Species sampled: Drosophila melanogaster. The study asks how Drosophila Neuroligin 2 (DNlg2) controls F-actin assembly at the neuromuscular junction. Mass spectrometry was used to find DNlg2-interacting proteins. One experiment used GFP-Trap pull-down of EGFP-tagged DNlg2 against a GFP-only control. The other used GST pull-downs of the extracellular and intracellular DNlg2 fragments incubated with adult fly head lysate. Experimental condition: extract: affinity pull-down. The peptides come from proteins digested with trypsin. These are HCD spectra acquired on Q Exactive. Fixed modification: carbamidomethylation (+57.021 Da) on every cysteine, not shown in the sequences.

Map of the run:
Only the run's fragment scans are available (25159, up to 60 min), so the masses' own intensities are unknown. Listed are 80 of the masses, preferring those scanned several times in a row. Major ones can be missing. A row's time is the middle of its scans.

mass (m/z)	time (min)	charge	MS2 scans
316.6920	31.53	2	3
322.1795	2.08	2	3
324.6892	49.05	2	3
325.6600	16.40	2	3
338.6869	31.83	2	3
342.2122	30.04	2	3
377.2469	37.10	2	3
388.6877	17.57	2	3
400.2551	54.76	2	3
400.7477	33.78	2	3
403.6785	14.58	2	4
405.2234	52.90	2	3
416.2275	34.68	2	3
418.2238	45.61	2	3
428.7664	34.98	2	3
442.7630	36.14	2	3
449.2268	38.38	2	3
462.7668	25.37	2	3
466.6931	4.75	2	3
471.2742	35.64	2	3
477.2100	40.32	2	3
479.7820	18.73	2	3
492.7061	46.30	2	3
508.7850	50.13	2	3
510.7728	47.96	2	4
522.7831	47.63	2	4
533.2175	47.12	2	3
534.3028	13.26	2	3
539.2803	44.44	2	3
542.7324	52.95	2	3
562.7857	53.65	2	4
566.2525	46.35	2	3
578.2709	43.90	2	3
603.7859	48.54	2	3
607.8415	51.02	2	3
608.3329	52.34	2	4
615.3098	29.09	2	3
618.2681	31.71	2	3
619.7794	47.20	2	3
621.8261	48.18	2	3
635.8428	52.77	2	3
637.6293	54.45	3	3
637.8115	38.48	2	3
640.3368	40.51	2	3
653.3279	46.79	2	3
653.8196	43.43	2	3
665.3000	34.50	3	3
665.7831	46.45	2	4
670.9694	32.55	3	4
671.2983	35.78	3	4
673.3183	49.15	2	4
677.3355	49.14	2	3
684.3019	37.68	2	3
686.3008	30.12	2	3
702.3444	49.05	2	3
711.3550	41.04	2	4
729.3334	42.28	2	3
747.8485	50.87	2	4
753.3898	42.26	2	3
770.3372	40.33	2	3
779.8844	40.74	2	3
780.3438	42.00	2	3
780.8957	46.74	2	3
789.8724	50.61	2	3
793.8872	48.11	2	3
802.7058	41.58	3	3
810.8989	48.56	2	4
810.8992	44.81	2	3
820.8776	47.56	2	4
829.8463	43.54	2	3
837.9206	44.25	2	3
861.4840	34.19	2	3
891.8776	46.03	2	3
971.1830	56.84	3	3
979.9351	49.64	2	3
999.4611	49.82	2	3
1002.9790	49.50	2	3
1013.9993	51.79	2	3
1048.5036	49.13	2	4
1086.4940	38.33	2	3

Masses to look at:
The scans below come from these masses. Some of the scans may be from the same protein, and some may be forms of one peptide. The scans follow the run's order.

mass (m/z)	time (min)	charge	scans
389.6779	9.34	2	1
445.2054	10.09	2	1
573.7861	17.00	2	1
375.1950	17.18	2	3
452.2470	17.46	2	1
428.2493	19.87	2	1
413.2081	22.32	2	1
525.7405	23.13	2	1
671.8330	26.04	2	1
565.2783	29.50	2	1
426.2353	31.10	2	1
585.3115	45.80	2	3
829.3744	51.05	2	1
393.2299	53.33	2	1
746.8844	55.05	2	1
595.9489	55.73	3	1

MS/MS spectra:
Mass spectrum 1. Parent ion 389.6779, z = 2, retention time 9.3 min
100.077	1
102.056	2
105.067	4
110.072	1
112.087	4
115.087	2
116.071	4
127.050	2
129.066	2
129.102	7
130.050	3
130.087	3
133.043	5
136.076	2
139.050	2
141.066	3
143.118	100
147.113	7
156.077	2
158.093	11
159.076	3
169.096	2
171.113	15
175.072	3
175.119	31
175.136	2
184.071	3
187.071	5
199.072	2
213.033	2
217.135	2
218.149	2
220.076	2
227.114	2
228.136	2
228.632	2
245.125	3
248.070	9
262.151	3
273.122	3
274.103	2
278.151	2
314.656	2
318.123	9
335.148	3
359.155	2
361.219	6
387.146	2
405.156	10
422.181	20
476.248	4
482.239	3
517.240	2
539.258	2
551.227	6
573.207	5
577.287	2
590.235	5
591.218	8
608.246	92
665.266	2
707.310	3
Match: AVGESCR
Posterior probability: 0.99
Protein: UDP-glucose 4-epimerase (Gale, Q9W0P5)
Ion assignments: 102.056 -> E immonium; 112.087 -> R-17 immonium; 133.043 -> C(cam) immonium; 143.118 -> a2; 158.093 -> y1-17; 159.076 -> int(GE-28); 171.113 -> b2; 175.119 -> y1; 187.071 -> int(GE); 220.076 -> int(SC-28); 228.136 -> b3; 248.070 -> int(SC); 274.103 -> int(GES); 318.123 -> y2-17; 335.148 -> y2; 405.156 -> y3-17; 422.181 -> y3; 551.227 -> y4; 590.235 -> y5-18; 591.218 -> y5-17; 608.246 -> y5; 707.310 -> y6

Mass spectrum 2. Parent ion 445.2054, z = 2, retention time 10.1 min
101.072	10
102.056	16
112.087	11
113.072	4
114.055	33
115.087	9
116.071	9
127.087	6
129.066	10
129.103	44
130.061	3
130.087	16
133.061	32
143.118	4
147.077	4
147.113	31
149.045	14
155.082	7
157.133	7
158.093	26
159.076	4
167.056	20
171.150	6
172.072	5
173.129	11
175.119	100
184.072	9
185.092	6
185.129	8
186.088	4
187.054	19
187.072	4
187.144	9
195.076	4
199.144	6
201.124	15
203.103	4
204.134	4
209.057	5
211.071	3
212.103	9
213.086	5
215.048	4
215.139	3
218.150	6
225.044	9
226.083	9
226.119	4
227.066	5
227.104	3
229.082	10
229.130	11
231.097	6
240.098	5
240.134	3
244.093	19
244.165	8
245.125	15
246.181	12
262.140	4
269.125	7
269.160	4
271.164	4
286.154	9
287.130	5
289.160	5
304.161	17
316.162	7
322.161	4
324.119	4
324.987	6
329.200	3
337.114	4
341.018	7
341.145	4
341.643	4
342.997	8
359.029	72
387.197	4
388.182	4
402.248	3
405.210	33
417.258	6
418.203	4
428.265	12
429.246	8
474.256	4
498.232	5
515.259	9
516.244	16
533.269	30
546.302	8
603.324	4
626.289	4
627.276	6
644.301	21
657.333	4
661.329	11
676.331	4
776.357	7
Match: [+42.0106]-ADQQTER
Posterior probability: 0.99
Protein: Small ribosomal subunit protein uS17 (RpS11-RB, C4JD65)
Ion assignments: 101.072 -> Q immonium; 102.056 -> E immonium; 112.087 -> R-17 immonium; 114.055 -> b1; 158.093 -> y1-17; 175.119 -> y1; 211.071 -> b2-18; 229.082 -> b2; 286.154 -> y2-18; 304.161 -> y2; 322.161 -> y5-18^2+; 387.197 -> y3-18; 388.182 -> y3-17; 405.210 -> y3; 515.259 -> y4-18; 516.244 -> y4-17; 533.269 -> y4; 644.301 -> y5-17; 661.329 -> y5; 776.357 -> y6

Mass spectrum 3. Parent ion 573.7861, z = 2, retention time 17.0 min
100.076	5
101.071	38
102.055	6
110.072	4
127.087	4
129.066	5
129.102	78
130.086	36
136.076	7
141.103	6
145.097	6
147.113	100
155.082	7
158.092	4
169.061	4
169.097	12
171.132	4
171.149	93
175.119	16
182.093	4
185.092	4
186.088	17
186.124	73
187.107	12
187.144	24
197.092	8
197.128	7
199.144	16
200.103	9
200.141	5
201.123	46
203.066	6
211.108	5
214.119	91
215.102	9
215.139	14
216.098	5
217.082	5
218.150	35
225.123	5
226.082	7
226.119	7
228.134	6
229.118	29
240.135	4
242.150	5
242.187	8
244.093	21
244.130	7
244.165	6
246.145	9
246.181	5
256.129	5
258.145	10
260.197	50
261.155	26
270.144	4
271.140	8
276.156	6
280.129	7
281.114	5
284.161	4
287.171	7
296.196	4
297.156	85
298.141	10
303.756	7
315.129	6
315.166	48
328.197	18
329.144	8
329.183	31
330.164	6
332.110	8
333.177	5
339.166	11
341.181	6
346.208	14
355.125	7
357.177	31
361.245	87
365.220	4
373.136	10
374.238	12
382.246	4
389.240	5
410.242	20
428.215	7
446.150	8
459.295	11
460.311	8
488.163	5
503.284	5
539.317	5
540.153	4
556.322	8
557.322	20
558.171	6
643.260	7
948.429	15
Match: VVSDENEINK
Posterior probability: 0.99
Protein: Stretchin-Mlck, isoform U (Strn-Mlck, A0A0B4KG35)
Ion assignments: 102.055 -> E immonium; 129.102 -> y1-18; 130.086 -> y1-17; 147.113 -> y1; 171.149 -> a2; 199.144 -> b2; 244.130 -> y2-17; 261.155 -> y2; 374.238 -> y3; 503.284 -> y4; 948.429 -> y8

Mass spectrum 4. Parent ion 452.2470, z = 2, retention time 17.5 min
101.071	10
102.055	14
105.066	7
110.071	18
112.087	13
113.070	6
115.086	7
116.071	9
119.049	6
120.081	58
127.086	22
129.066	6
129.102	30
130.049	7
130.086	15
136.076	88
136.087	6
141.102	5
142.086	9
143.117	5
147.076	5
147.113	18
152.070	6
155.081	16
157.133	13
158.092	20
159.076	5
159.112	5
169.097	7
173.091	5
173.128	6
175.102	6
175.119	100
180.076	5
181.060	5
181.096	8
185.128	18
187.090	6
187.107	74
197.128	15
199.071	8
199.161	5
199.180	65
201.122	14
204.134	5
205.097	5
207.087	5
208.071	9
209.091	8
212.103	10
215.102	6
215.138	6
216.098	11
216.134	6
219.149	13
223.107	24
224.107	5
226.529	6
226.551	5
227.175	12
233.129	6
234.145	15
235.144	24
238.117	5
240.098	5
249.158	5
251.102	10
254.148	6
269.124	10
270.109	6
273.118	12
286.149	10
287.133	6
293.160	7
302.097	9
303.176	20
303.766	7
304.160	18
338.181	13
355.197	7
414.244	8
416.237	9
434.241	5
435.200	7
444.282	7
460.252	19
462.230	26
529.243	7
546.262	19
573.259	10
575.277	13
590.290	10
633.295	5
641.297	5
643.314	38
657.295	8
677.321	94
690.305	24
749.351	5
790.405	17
Match: LLSQGTER
Posterior probability: 0.99
Protein: Golgi-specific brefeldin A-resistance guanine nucleotide exchange factor 1 (garz, A1Z8W8)
Ion assignments: 101.071 -> Q immonium; 102.055 -> E immonium; 112.087 -> R-17 immonium; 158.092 -> y1-17; 175.119 -> y1; 199.180 -> a2; 223.107 -> y4-17^2+; 227.175 -> b2; 273.118 -> int(SQG); 286.149 -> y2-18; 287.133 -> y2-17; 304.160 -> y2; 462.230 -> y4; 573.259 -> y5-17; 590.290 -> y5; 677.321 -> y6; 790.405 -> y7

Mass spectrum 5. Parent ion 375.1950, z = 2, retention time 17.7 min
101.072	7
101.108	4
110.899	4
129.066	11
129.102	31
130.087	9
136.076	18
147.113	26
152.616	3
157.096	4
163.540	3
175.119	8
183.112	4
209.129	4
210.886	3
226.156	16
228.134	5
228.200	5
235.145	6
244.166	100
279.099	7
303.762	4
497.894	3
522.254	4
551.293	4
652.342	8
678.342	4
Match: AGVYDPK
Posterior probability: 0.99
Protein: Malate dehydrogenase, mitochondrial (Mdh2, Q9VEB1)
Ion assignments: 101.072 -> a2; 101.108 -> K immonium; 129.066 -> b2; 129.102 -> y1-18; 130.087 -> y1-17; 136.076 -> Y immonium; 147.113 -> y1; 157.096 -> int(GV); 226.156 -> y2-18; 228.134 -> b3; 244.166 -> y2; 279.099 -> int(YD); 522.254 -> y4; 678.342 -> y6

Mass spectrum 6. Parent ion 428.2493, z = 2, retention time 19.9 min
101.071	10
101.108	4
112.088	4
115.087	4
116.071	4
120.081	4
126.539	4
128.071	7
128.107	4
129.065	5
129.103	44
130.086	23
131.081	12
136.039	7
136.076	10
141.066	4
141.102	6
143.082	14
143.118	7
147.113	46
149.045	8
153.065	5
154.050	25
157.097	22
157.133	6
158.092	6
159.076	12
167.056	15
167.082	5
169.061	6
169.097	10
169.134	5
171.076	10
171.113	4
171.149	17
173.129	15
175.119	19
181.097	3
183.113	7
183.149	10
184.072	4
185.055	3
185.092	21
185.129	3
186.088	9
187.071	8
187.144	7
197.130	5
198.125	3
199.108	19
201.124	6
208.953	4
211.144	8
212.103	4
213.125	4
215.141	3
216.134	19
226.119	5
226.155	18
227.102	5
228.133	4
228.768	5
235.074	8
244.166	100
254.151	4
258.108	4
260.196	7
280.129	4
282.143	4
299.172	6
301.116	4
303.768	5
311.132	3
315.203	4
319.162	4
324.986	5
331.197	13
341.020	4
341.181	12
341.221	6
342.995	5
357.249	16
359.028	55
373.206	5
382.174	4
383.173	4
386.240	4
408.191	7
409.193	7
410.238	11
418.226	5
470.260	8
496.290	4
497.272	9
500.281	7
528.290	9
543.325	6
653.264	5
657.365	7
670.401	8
Match: KKEEPPK
Posterior probability: 0.40
Protein: ATP synthase subunit beta (ATPsynbetaL, Q8T4C4), if the peptide is right
Ion assignments: 101.108 -> a1; 129.103 -> y1-18; 130.086 -> y1-17; 147.113 -> y1; 226.155 -> y2-18; 244.166 -> y2; 341.221 -> y3; 386.240 -> b3; 470.260 -> y4; 497.272 -> b4-18

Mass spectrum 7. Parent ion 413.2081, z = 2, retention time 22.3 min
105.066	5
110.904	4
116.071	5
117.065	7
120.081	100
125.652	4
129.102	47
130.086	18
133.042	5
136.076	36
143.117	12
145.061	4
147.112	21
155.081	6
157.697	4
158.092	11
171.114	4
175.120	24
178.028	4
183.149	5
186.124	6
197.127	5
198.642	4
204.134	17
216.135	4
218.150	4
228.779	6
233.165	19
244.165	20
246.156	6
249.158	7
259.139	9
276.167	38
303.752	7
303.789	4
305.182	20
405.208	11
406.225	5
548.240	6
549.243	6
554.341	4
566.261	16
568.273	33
Match: SGLYETR
Posterior probability: 0.85
Protein: Adaptor protein complex 2, mu subunit, isoform A (AP-2mu, O62530)
Ion assignments: 117.065 -> a2; 136.076 -> Y immonium; 145.061 -> b2; 158.092 -> y1-17; 175.120 -> y1; 259.139 -> y2-17; 276.167 -> y2; 405.208 -> y3; 568.273 -> y4

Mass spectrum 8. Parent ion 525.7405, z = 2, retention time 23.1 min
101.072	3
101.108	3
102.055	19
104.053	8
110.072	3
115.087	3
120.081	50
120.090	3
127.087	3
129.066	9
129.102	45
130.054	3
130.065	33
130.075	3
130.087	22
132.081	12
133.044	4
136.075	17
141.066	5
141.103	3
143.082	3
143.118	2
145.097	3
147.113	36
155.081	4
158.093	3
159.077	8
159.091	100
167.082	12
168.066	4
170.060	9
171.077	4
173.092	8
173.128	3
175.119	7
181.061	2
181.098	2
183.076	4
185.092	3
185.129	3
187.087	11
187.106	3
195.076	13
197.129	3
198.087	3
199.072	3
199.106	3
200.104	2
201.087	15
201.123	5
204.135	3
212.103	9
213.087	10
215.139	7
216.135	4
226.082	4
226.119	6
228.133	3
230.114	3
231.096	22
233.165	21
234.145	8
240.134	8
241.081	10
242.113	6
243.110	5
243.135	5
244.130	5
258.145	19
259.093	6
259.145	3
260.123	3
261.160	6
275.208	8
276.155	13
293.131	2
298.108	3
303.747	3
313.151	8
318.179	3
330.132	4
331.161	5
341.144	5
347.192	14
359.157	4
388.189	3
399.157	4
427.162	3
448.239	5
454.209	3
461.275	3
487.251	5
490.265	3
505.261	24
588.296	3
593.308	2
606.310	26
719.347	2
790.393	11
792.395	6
Match: EEWTGTAEK
Posterior probability: 0.99
Protein: Armadillo repeat-containing protein 6 homolog (CG5721, Q7K486)
Ion assignments: 101.108 -> K immonium; 102.055 -> a1; 129.102 -> y1-18; 130.087 -> y1-17; 147.113 -> y1; 159.091 -> W immonium; 212.103 -> int(GTA-18); 230.114 -> int(GTA); 231.096 -> a2; 241.081 -> b2-18; 242.113 -> int(TGT-18); 244.130 -> y5-18^2+; 258.145 -> y2-18; 259.093 -> b2; 260.123 -> int(TGT); 276.155 -> y2; 331.161 -> int(TGTA); 347.192 -> y3; 359.157 -> int(GTAE); 388.189 -> y7-17^2+; 427.162 -> b3-18; 448.239 -> y4; 487.251 -> y5-18; 505.261 -> y5; 588.296 -> y6-18; 606.310 -> y6; 792.395 -> y7

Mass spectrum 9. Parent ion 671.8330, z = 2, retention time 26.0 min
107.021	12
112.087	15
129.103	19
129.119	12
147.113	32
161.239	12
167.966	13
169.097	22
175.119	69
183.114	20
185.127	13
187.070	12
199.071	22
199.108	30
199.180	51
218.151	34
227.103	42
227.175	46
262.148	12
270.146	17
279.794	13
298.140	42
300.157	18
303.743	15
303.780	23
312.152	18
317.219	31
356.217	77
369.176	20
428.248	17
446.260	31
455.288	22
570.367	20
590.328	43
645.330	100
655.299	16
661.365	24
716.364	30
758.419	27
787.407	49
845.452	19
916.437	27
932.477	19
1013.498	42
Match: ESLPEAAPATGGSR
Posterior probability: 0.98
Protein: Golgi-specific brefeldin A-resistance guanine nucleotide exchange factor 1 (garz, A1Z8W8)
Ion assignments: 112.087 -> R-17 immonium; 175.119 -> y1; 199.071 -> b2-18; 262.148 -> y2; 270.146 -> int(PAT); 298.140 -> int(PEA); 312.152 -> b3-18; 369.176 -> int(PEAA); 645.330 -> y7; 716.364 -> y8; 787.407 -> y9; 916.437 -> y10; 1013.498 -> y11

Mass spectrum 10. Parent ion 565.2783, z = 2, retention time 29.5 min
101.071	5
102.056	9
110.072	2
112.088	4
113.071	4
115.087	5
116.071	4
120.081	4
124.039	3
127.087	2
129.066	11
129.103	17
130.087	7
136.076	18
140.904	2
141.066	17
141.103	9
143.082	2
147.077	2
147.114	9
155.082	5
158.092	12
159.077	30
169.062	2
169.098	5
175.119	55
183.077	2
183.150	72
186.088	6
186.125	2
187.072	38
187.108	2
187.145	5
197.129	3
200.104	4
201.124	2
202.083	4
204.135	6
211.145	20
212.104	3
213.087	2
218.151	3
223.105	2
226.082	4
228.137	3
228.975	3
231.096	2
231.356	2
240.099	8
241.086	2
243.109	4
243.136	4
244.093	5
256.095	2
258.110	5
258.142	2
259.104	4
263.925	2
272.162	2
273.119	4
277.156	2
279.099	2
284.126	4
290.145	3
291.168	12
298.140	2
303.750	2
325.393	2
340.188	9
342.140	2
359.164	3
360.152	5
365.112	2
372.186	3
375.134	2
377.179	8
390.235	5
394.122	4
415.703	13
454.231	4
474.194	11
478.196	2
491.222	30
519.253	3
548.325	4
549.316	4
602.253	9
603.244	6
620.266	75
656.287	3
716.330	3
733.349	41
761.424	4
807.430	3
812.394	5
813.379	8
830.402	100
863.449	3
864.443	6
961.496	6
Match: GEIPIENSDR
Posterior probability: 0.99
Protein: Stretchin-Mlck, isoform U (Strn-Mlck, A0A0B4KG35)
Ion assignments: 102.056 -> E immonium; 112.088 -> R-17 immonium; 158.092 -> y1-17; 159.077 -> a2; 169.062 -> b2-18; 175.119 -> y1; 183.150 -> int(IP-28); 187.072 -> b2; 202.083 -> int(NS); 211.145 -> int(IP); 226.082 -> int(EN-18); 243.136 -> int(EI); 244.093 -> int(EN); 272.162 -> a3; 273.119 -> y2-17; 290.145 -> y2; 340.188 -> int(EIP); 359.164 -> y3-18; 360.152 -> y3-17; 377.179 -> y3; 415.703 -> y7^2+; 454.231 -> int(PIEN); 474.194 -> y4-17; 491.222 -> y4; 602.253 -> y5-18; 603.244 -> y5-17; 620.266 -> y5; 656.287 -> int(PIENSD); 733.349 -> y6; 812.394 -> y7-18; 813.379 -> y7-17; 830.402 -> y7

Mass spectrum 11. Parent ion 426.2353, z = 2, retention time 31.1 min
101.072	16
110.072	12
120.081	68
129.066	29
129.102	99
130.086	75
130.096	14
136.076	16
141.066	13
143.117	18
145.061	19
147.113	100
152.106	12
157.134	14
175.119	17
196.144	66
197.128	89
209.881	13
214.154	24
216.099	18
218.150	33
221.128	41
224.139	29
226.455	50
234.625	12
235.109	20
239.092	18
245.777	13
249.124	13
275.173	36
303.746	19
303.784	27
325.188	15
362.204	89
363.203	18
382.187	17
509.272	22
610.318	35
Match: QLTFSGAK
Posterior probability: 0.99
Protein: Luciferin 4-monooxygenase (pdgy, Q9VXZ8)
Ion assignments: 101.072 -> a1; 120.081 -> F immonium; 129.066 -> int(GA); 129.102 -> y1-18; 130.086 -> y1-17; 145.061 -> int(SG); 147.113 -> y1; 214.154 -> a2; 216.099 -> int(SGA); 218.150 -> y2; 221.128 -> int(TF-28); 224.139 -> b2-18; 235.109 -> int(FS); 249.124 -> int(TF); 275.173 -> y3; 325.188 -> b3-18; 362.204 -> y4; 509.272 -> y5; 610.318 -> y6

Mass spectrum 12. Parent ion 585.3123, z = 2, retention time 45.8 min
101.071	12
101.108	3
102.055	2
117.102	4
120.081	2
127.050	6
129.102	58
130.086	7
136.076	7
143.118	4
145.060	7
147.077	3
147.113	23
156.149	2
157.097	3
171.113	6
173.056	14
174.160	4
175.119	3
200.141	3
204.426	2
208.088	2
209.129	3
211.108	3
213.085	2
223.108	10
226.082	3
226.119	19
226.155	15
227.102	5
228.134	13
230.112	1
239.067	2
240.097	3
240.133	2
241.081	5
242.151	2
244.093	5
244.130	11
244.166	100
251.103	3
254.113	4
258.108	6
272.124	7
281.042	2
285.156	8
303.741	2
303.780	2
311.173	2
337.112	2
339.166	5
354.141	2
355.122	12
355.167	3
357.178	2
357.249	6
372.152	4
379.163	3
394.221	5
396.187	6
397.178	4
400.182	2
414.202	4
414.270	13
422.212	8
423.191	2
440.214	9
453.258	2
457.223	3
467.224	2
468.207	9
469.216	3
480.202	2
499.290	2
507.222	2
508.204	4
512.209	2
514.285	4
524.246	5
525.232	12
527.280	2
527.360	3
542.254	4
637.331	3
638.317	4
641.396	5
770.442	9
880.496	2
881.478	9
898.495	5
Match: N[+0.9840]GVQENLGLPK
Posterior probability: 0.98
Protein: Malate dehydrogenase, mitochondrial (Mdh2, Q9VEB1)
Ion assignments: 101.071 -> Q immonium; 101.108 -> K immonium; 102.055 -> E immonium; 129.102 -> y1-18; 130.086 -> y1-17; 145.060 -> a2; 147.113 -> y1; 173.056 -> b2; 226.155 -> y2-18; 244.130 -> a3; 244.166 -> y2; 254.113 -> b3-18; 272.124 -> b3; 285.156 -> int(GVQ); 339.166 -> int(VQE-18); 354.141 -> int(QEN-18); 357.178 -> int(VQE); 357.249 -> y3; 372.152 -> int(QEN); 400.182 -> b4; 414.202 -> int(GVQE); 414.270 -> y4; 499.290 -> y9^2+; 527.360 -> y5; 641.396 -> y6; 770.442 -> y7; 880.496 -> y8-18; 881.478 -> y8-17; 898.495 -> y8

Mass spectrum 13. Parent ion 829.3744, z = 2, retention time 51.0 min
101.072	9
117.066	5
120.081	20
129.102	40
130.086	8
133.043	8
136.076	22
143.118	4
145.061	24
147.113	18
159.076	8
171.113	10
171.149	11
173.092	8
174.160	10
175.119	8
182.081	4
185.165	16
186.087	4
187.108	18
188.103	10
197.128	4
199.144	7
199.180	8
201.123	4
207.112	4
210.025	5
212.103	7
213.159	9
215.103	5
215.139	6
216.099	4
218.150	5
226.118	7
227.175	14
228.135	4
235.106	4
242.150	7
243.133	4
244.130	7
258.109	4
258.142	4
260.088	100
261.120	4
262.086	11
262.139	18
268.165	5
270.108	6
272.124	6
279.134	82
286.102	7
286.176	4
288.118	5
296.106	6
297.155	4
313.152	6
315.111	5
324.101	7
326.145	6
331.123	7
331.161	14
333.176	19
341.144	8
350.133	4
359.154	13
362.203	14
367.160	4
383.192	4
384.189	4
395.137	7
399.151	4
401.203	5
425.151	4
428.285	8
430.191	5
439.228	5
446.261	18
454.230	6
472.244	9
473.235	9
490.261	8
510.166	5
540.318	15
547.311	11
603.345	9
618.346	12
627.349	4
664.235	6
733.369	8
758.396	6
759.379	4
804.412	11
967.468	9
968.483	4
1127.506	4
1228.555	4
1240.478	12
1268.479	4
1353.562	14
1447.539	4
Match: SGDVATCYADATLADK
Posterior probability: 0.99
Protein: UDP-glucose 4-epimerase (Gale, Q9W0P5)
Ion assignments: 117.066 -> a2; 129.102 -> y1-18; 130.086 -> y1-17; 133.043 -> C(cam) immonium; 136.076 -> Y immonium; 145.061 -> b2; 147.113 -> y1; 244.130 -> y2-18; 258.109 -> int(ADA); 260.088 -> b3; 262.139 -> y2; 268.165 -> int(ATL-18); 270.108 -> int(DAT-18); 272.124 -> int(GDV); 286.176 -> int(ATL); 288.118 -> int(DAT); 331.161 -> a4; 333.176 -> y3; 341.144 -> b4-18; 350.133 -> int(YAD); 359.154 -> b4; 395.137 -> int(CYA); 401.203 -> int(DATL); 425.151 -> int(TCY); 430.191 -> b5; 446.261 -> y4; 510.166 -> int(CYAD); 547.311 -> y5; 618.346 -> y6; 733.369 -> y7; 804.412 -> y8; 967.468 -> y9; 1127.506 -> y10; 1228.555 -> y11

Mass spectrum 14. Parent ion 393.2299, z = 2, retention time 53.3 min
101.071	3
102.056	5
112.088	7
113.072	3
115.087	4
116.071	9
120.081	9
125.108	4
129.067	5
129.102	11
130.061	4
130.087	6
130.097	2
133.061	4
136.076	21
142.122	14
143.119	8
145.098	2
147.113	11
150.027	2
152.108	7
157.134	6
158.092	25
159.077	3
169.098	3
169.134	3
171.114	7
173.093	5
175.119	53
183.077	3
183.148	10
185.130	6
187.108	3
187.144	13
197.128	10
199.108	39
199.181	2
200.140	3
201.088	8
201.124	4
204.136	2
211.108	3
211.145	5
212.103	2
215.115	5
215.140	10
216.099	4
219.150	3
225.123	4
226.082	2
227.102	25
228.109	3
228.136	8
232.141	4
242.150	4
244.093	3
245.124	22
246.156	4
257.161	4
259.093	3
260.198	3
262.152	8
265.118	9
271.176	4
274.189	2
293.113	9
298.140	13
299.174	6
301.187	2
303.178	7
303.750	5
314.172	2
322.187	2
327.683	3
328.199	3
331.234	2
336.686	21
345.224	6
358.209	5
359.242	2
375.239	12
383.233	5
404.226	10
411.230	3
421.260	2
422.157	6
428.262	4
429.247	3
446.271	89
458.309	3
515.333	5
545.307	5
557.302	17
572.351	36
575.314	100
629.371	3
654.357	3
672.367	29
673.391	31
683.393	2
Match: LPEALSR
Posterior probability: 0.99
Protein: UDP-glucose 4-epimerase (Gale, Q9W0P5)
Ion assignments: 102.056 -> E immonium; 112.088 -> R-17 immonium; 157.134 -> int(AL-28); 158.092 -> y1-17; 173.093 -> int(EA-28); 175.119 -> y1; 183.077 -> int(EA-18); 183.148 -> a2; 185.130 -> int(AL); 199.108 -> int(PE-28); 201.088 -> int(EA); 201.124 -> int(LS); 211.145 -> b2; 227.102 -> int(PE); 245.124 -> y2-17; 262.152 -> y2; 298.140 -> int(PEA); 314.172 -> int(EAL); 327.683 -> y6-18^2+; 336.686 -> y6^2+; 358.209 -> y3-17; 375.239 -> y3; 411.230 -> b4; 428.262 -> y4-18; 429.247 -> y4-17; 446.271 -> y4; 557.302 -> y5-18; 575.314 -> y5; 654.357 -> y6-18; 672.367 -> y6

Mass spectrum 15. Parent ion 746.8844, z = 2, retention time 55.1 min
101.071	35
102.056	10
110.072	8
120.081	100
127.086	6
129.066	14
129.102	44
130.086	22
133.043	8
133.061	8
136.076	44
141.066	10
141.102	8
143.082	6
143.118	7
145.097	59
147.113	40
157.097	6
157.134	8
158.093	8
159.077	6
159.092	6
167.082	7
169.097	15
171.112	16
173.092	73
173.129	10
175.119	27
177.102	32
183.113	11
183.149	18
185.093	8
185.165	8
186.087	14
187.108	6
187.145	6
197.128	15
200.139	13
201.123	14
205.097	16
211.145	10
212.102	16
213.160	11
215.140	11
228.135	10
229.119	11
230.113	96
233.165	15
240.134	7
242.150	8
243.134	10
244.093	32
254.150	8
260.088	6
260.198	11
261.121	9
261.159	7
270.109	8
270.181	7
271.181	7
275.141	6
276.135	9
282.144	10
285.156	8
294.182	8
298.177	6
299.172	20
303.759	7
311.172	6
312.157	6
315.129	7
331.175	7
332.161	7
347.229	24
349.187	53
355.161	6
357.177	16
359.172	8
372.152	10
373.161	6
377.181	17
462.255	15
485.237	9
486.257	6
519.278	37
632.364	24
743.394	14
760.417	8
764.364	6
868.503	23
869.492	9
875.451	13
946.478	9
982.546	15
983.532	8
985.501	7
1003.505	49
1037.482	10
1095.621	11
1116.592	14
Match: TAGFIGADQLGDSLK
Posterior probability: 0.99
Protein: Malate dehydrogenase, mitochondrial (Mdh2, Q9VEB1)
Ion assignments: 101.071 -> Q immonium; 120.081 -> F immonium; 129.066 -> int(AG); 129.102 -> y1-18; 130.086 -> y1-17; 143.118 -> int(IG-28); 145.097 -> a2; 147.113 -> y1; 171.112 -> int(IG); 173.092 -> b2; 173.129 -> int(SL-28); 177.102 -> int(GF-28); 183.113 -> int(SL-18); 201.123 -> int(SL); 205.097 -> int(GF); 212.102 -> b3-18; 230.113 -> b3; 233.165 -> int(FI-28); 242.150 -> int(QL); 244.093 -> int(DQ); 260.088 -> int(GDS); 260.198 -> y2; 261.159 -> int(FI); 276.135 -> int(AGF); 299.172 -> int(QLG); 315.129 -> int(ADQ); 347.229 -> y3; 349.187 -> a4; 357.177 -> int(DQL); 359.172 -> b4-18; 372.152 -> int(GADQ); 377.181 -> b4; 462.255 -> y4; 519.278 -> y5; 632.364 -> y6; 743.394 -> y7-17; 760.417 -> y7; 875.451 -> y8; 946.478 -> y9; 985.501 -> y10-18; 1003.505 -> y10; 1116.592 -> y11

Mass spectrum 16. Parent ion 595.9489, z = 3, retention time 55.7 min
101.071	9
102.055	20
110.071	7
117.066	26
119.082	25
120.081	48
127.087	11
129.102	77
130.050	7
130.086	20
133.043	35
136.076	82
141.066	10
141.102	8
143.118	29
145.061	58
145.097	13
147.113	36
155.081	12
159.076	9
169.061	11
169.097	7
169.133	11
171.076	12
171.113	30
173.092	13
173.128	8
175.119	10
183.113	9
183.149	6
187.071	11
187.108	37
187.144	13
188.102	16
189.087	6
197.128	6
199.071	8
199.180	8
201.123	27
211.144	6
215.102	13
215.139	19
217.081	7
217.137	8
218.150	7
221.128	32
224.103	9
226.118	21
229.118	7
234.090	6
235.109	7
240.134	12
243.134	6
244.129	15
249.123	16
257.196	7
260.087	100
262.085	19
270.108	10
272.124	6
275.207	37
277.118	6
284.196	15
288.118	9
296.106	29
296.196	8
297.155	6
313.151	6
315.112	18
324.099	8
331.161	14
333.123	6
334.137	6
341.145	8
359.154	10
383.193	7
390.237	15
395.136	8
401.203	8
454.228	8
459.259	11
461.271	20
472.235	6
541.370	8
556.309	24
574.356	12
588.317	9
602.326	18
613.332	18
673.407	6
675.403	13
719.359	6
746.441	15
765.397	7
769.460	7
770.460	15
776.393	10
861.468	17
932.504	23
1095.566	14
Against scan 13, this peptide measures about 128.09 Da heavier. The peaks in common include scan 13's b2, b3, b4 and y1. Shifted by that mass: that scan's y2 to 390.237 (y3 here), y3 to 461.271 (y4 here), y4 to 574.356 (y5 here), y5 to 675.403 (y6 here), y6 to 746.441 (y7 here).
Match: SGDVATCYADATLADKK
Posterior probability: 0.99
Protein: UDP-glucose 4-epimerase (Gale, Q9W0P5)
Ion assignments: 117.066 -> a2; 129.102 -> y1-18; 130.086 -> y1-17; 133.043 -> C(cam) immonium; 136.076 -> Y immonium; 145.061 -> b2; 147.113 -> y1; 187.108 -> y3-17^2+; 257.196 -> y2-18; 260.087 -> b3; 270.108 -> int(DAT-18); 272.124 -> int(GDV); 275.207 -> y2; 288.118 -> int(DAT); 315.112 -> int(ATC-18); 331.161 -> a4; 333.123 -> int(ATC); 341.145 -> b4-18; 359.154 -> b4; 390.237 -> y3; 395.136 -> int(CYA); 401.203 -> int(DATL); 461.271 -> y4; 574.356 -> y5; 675.403 -> y6; 746.441 -> y7; 861.468 -> y8; 932.504 -> y9; 1095.566 -> y10

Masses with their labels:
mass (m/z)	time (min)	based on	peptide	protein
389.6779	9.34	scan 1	AVGESCR	Gale
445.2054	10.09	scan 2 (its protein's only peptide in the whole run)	[+42.0106]-ADQQTER	RpS11-RB (rests on one peptide)
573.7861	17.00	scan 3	VVSDENEINK	Strn-Mlck
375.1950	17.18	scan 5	AGVYDPK	Mdh2
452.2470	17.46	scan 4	LLSQGTER	garz
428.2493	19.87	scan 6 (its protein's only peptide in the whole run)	KKEEPPK (only a guess)	ATPsynbetaL, if the peptide is right (rests on one peptide)
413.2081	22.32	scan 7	SGLYETR	AP-2mu
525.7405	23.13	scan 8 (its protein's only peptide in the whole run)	EEWTGTAEK	CG5721 (rests on one peptide)
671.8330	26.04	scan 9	ESLPEAAPATGGSR	garz
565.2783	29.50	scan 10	GEIPIENSDR	Strn-Mlck
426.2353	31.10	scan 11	QLTFSGAK	pdgy
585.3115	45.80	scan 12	N[+0.9840]GVQENLGLPK	Mdh2
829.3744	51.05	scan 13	SGDVATCYADATLADK	Gale
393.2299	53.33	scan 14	LPEALSR	Gale
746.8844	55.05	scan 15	TAGFIGADQLGDSLK	Mdh2
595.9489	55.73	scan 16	SGDVATCYADATLADKK	Gale

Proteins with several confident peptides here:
- Scans 1, 13, 14 and 16: 4 peptides of UDP-glucose 4-epimerase (Gale, Q9W0P5). These scans cover residues 46-52, 94-100 and 304-320 of its 350 residues.
- Scans 3 and 10: 2 peptides of Stretchin-Mlck, isoform U (Strn-Mlck, A0A0B4KG35). These scans cover residues 73-82 and 1009-1018 of its 8255 residues.
- Scans 4 and 9: 2 peptides of Golgi-specific brefeldin A-resistance guanine nucleotide exchange factor 1 (garz, A1Z8W8). These scans cover residues 569-582 and 646-653 of its 1983 residues.
- Scans 5, 12 and 15: 3 peptides of Malate dehydrogenase, mitochondrial (Mdh2, Q9VEB1). These scans cover residues 77-91, 158-164 and 297-307 of its 336 residues.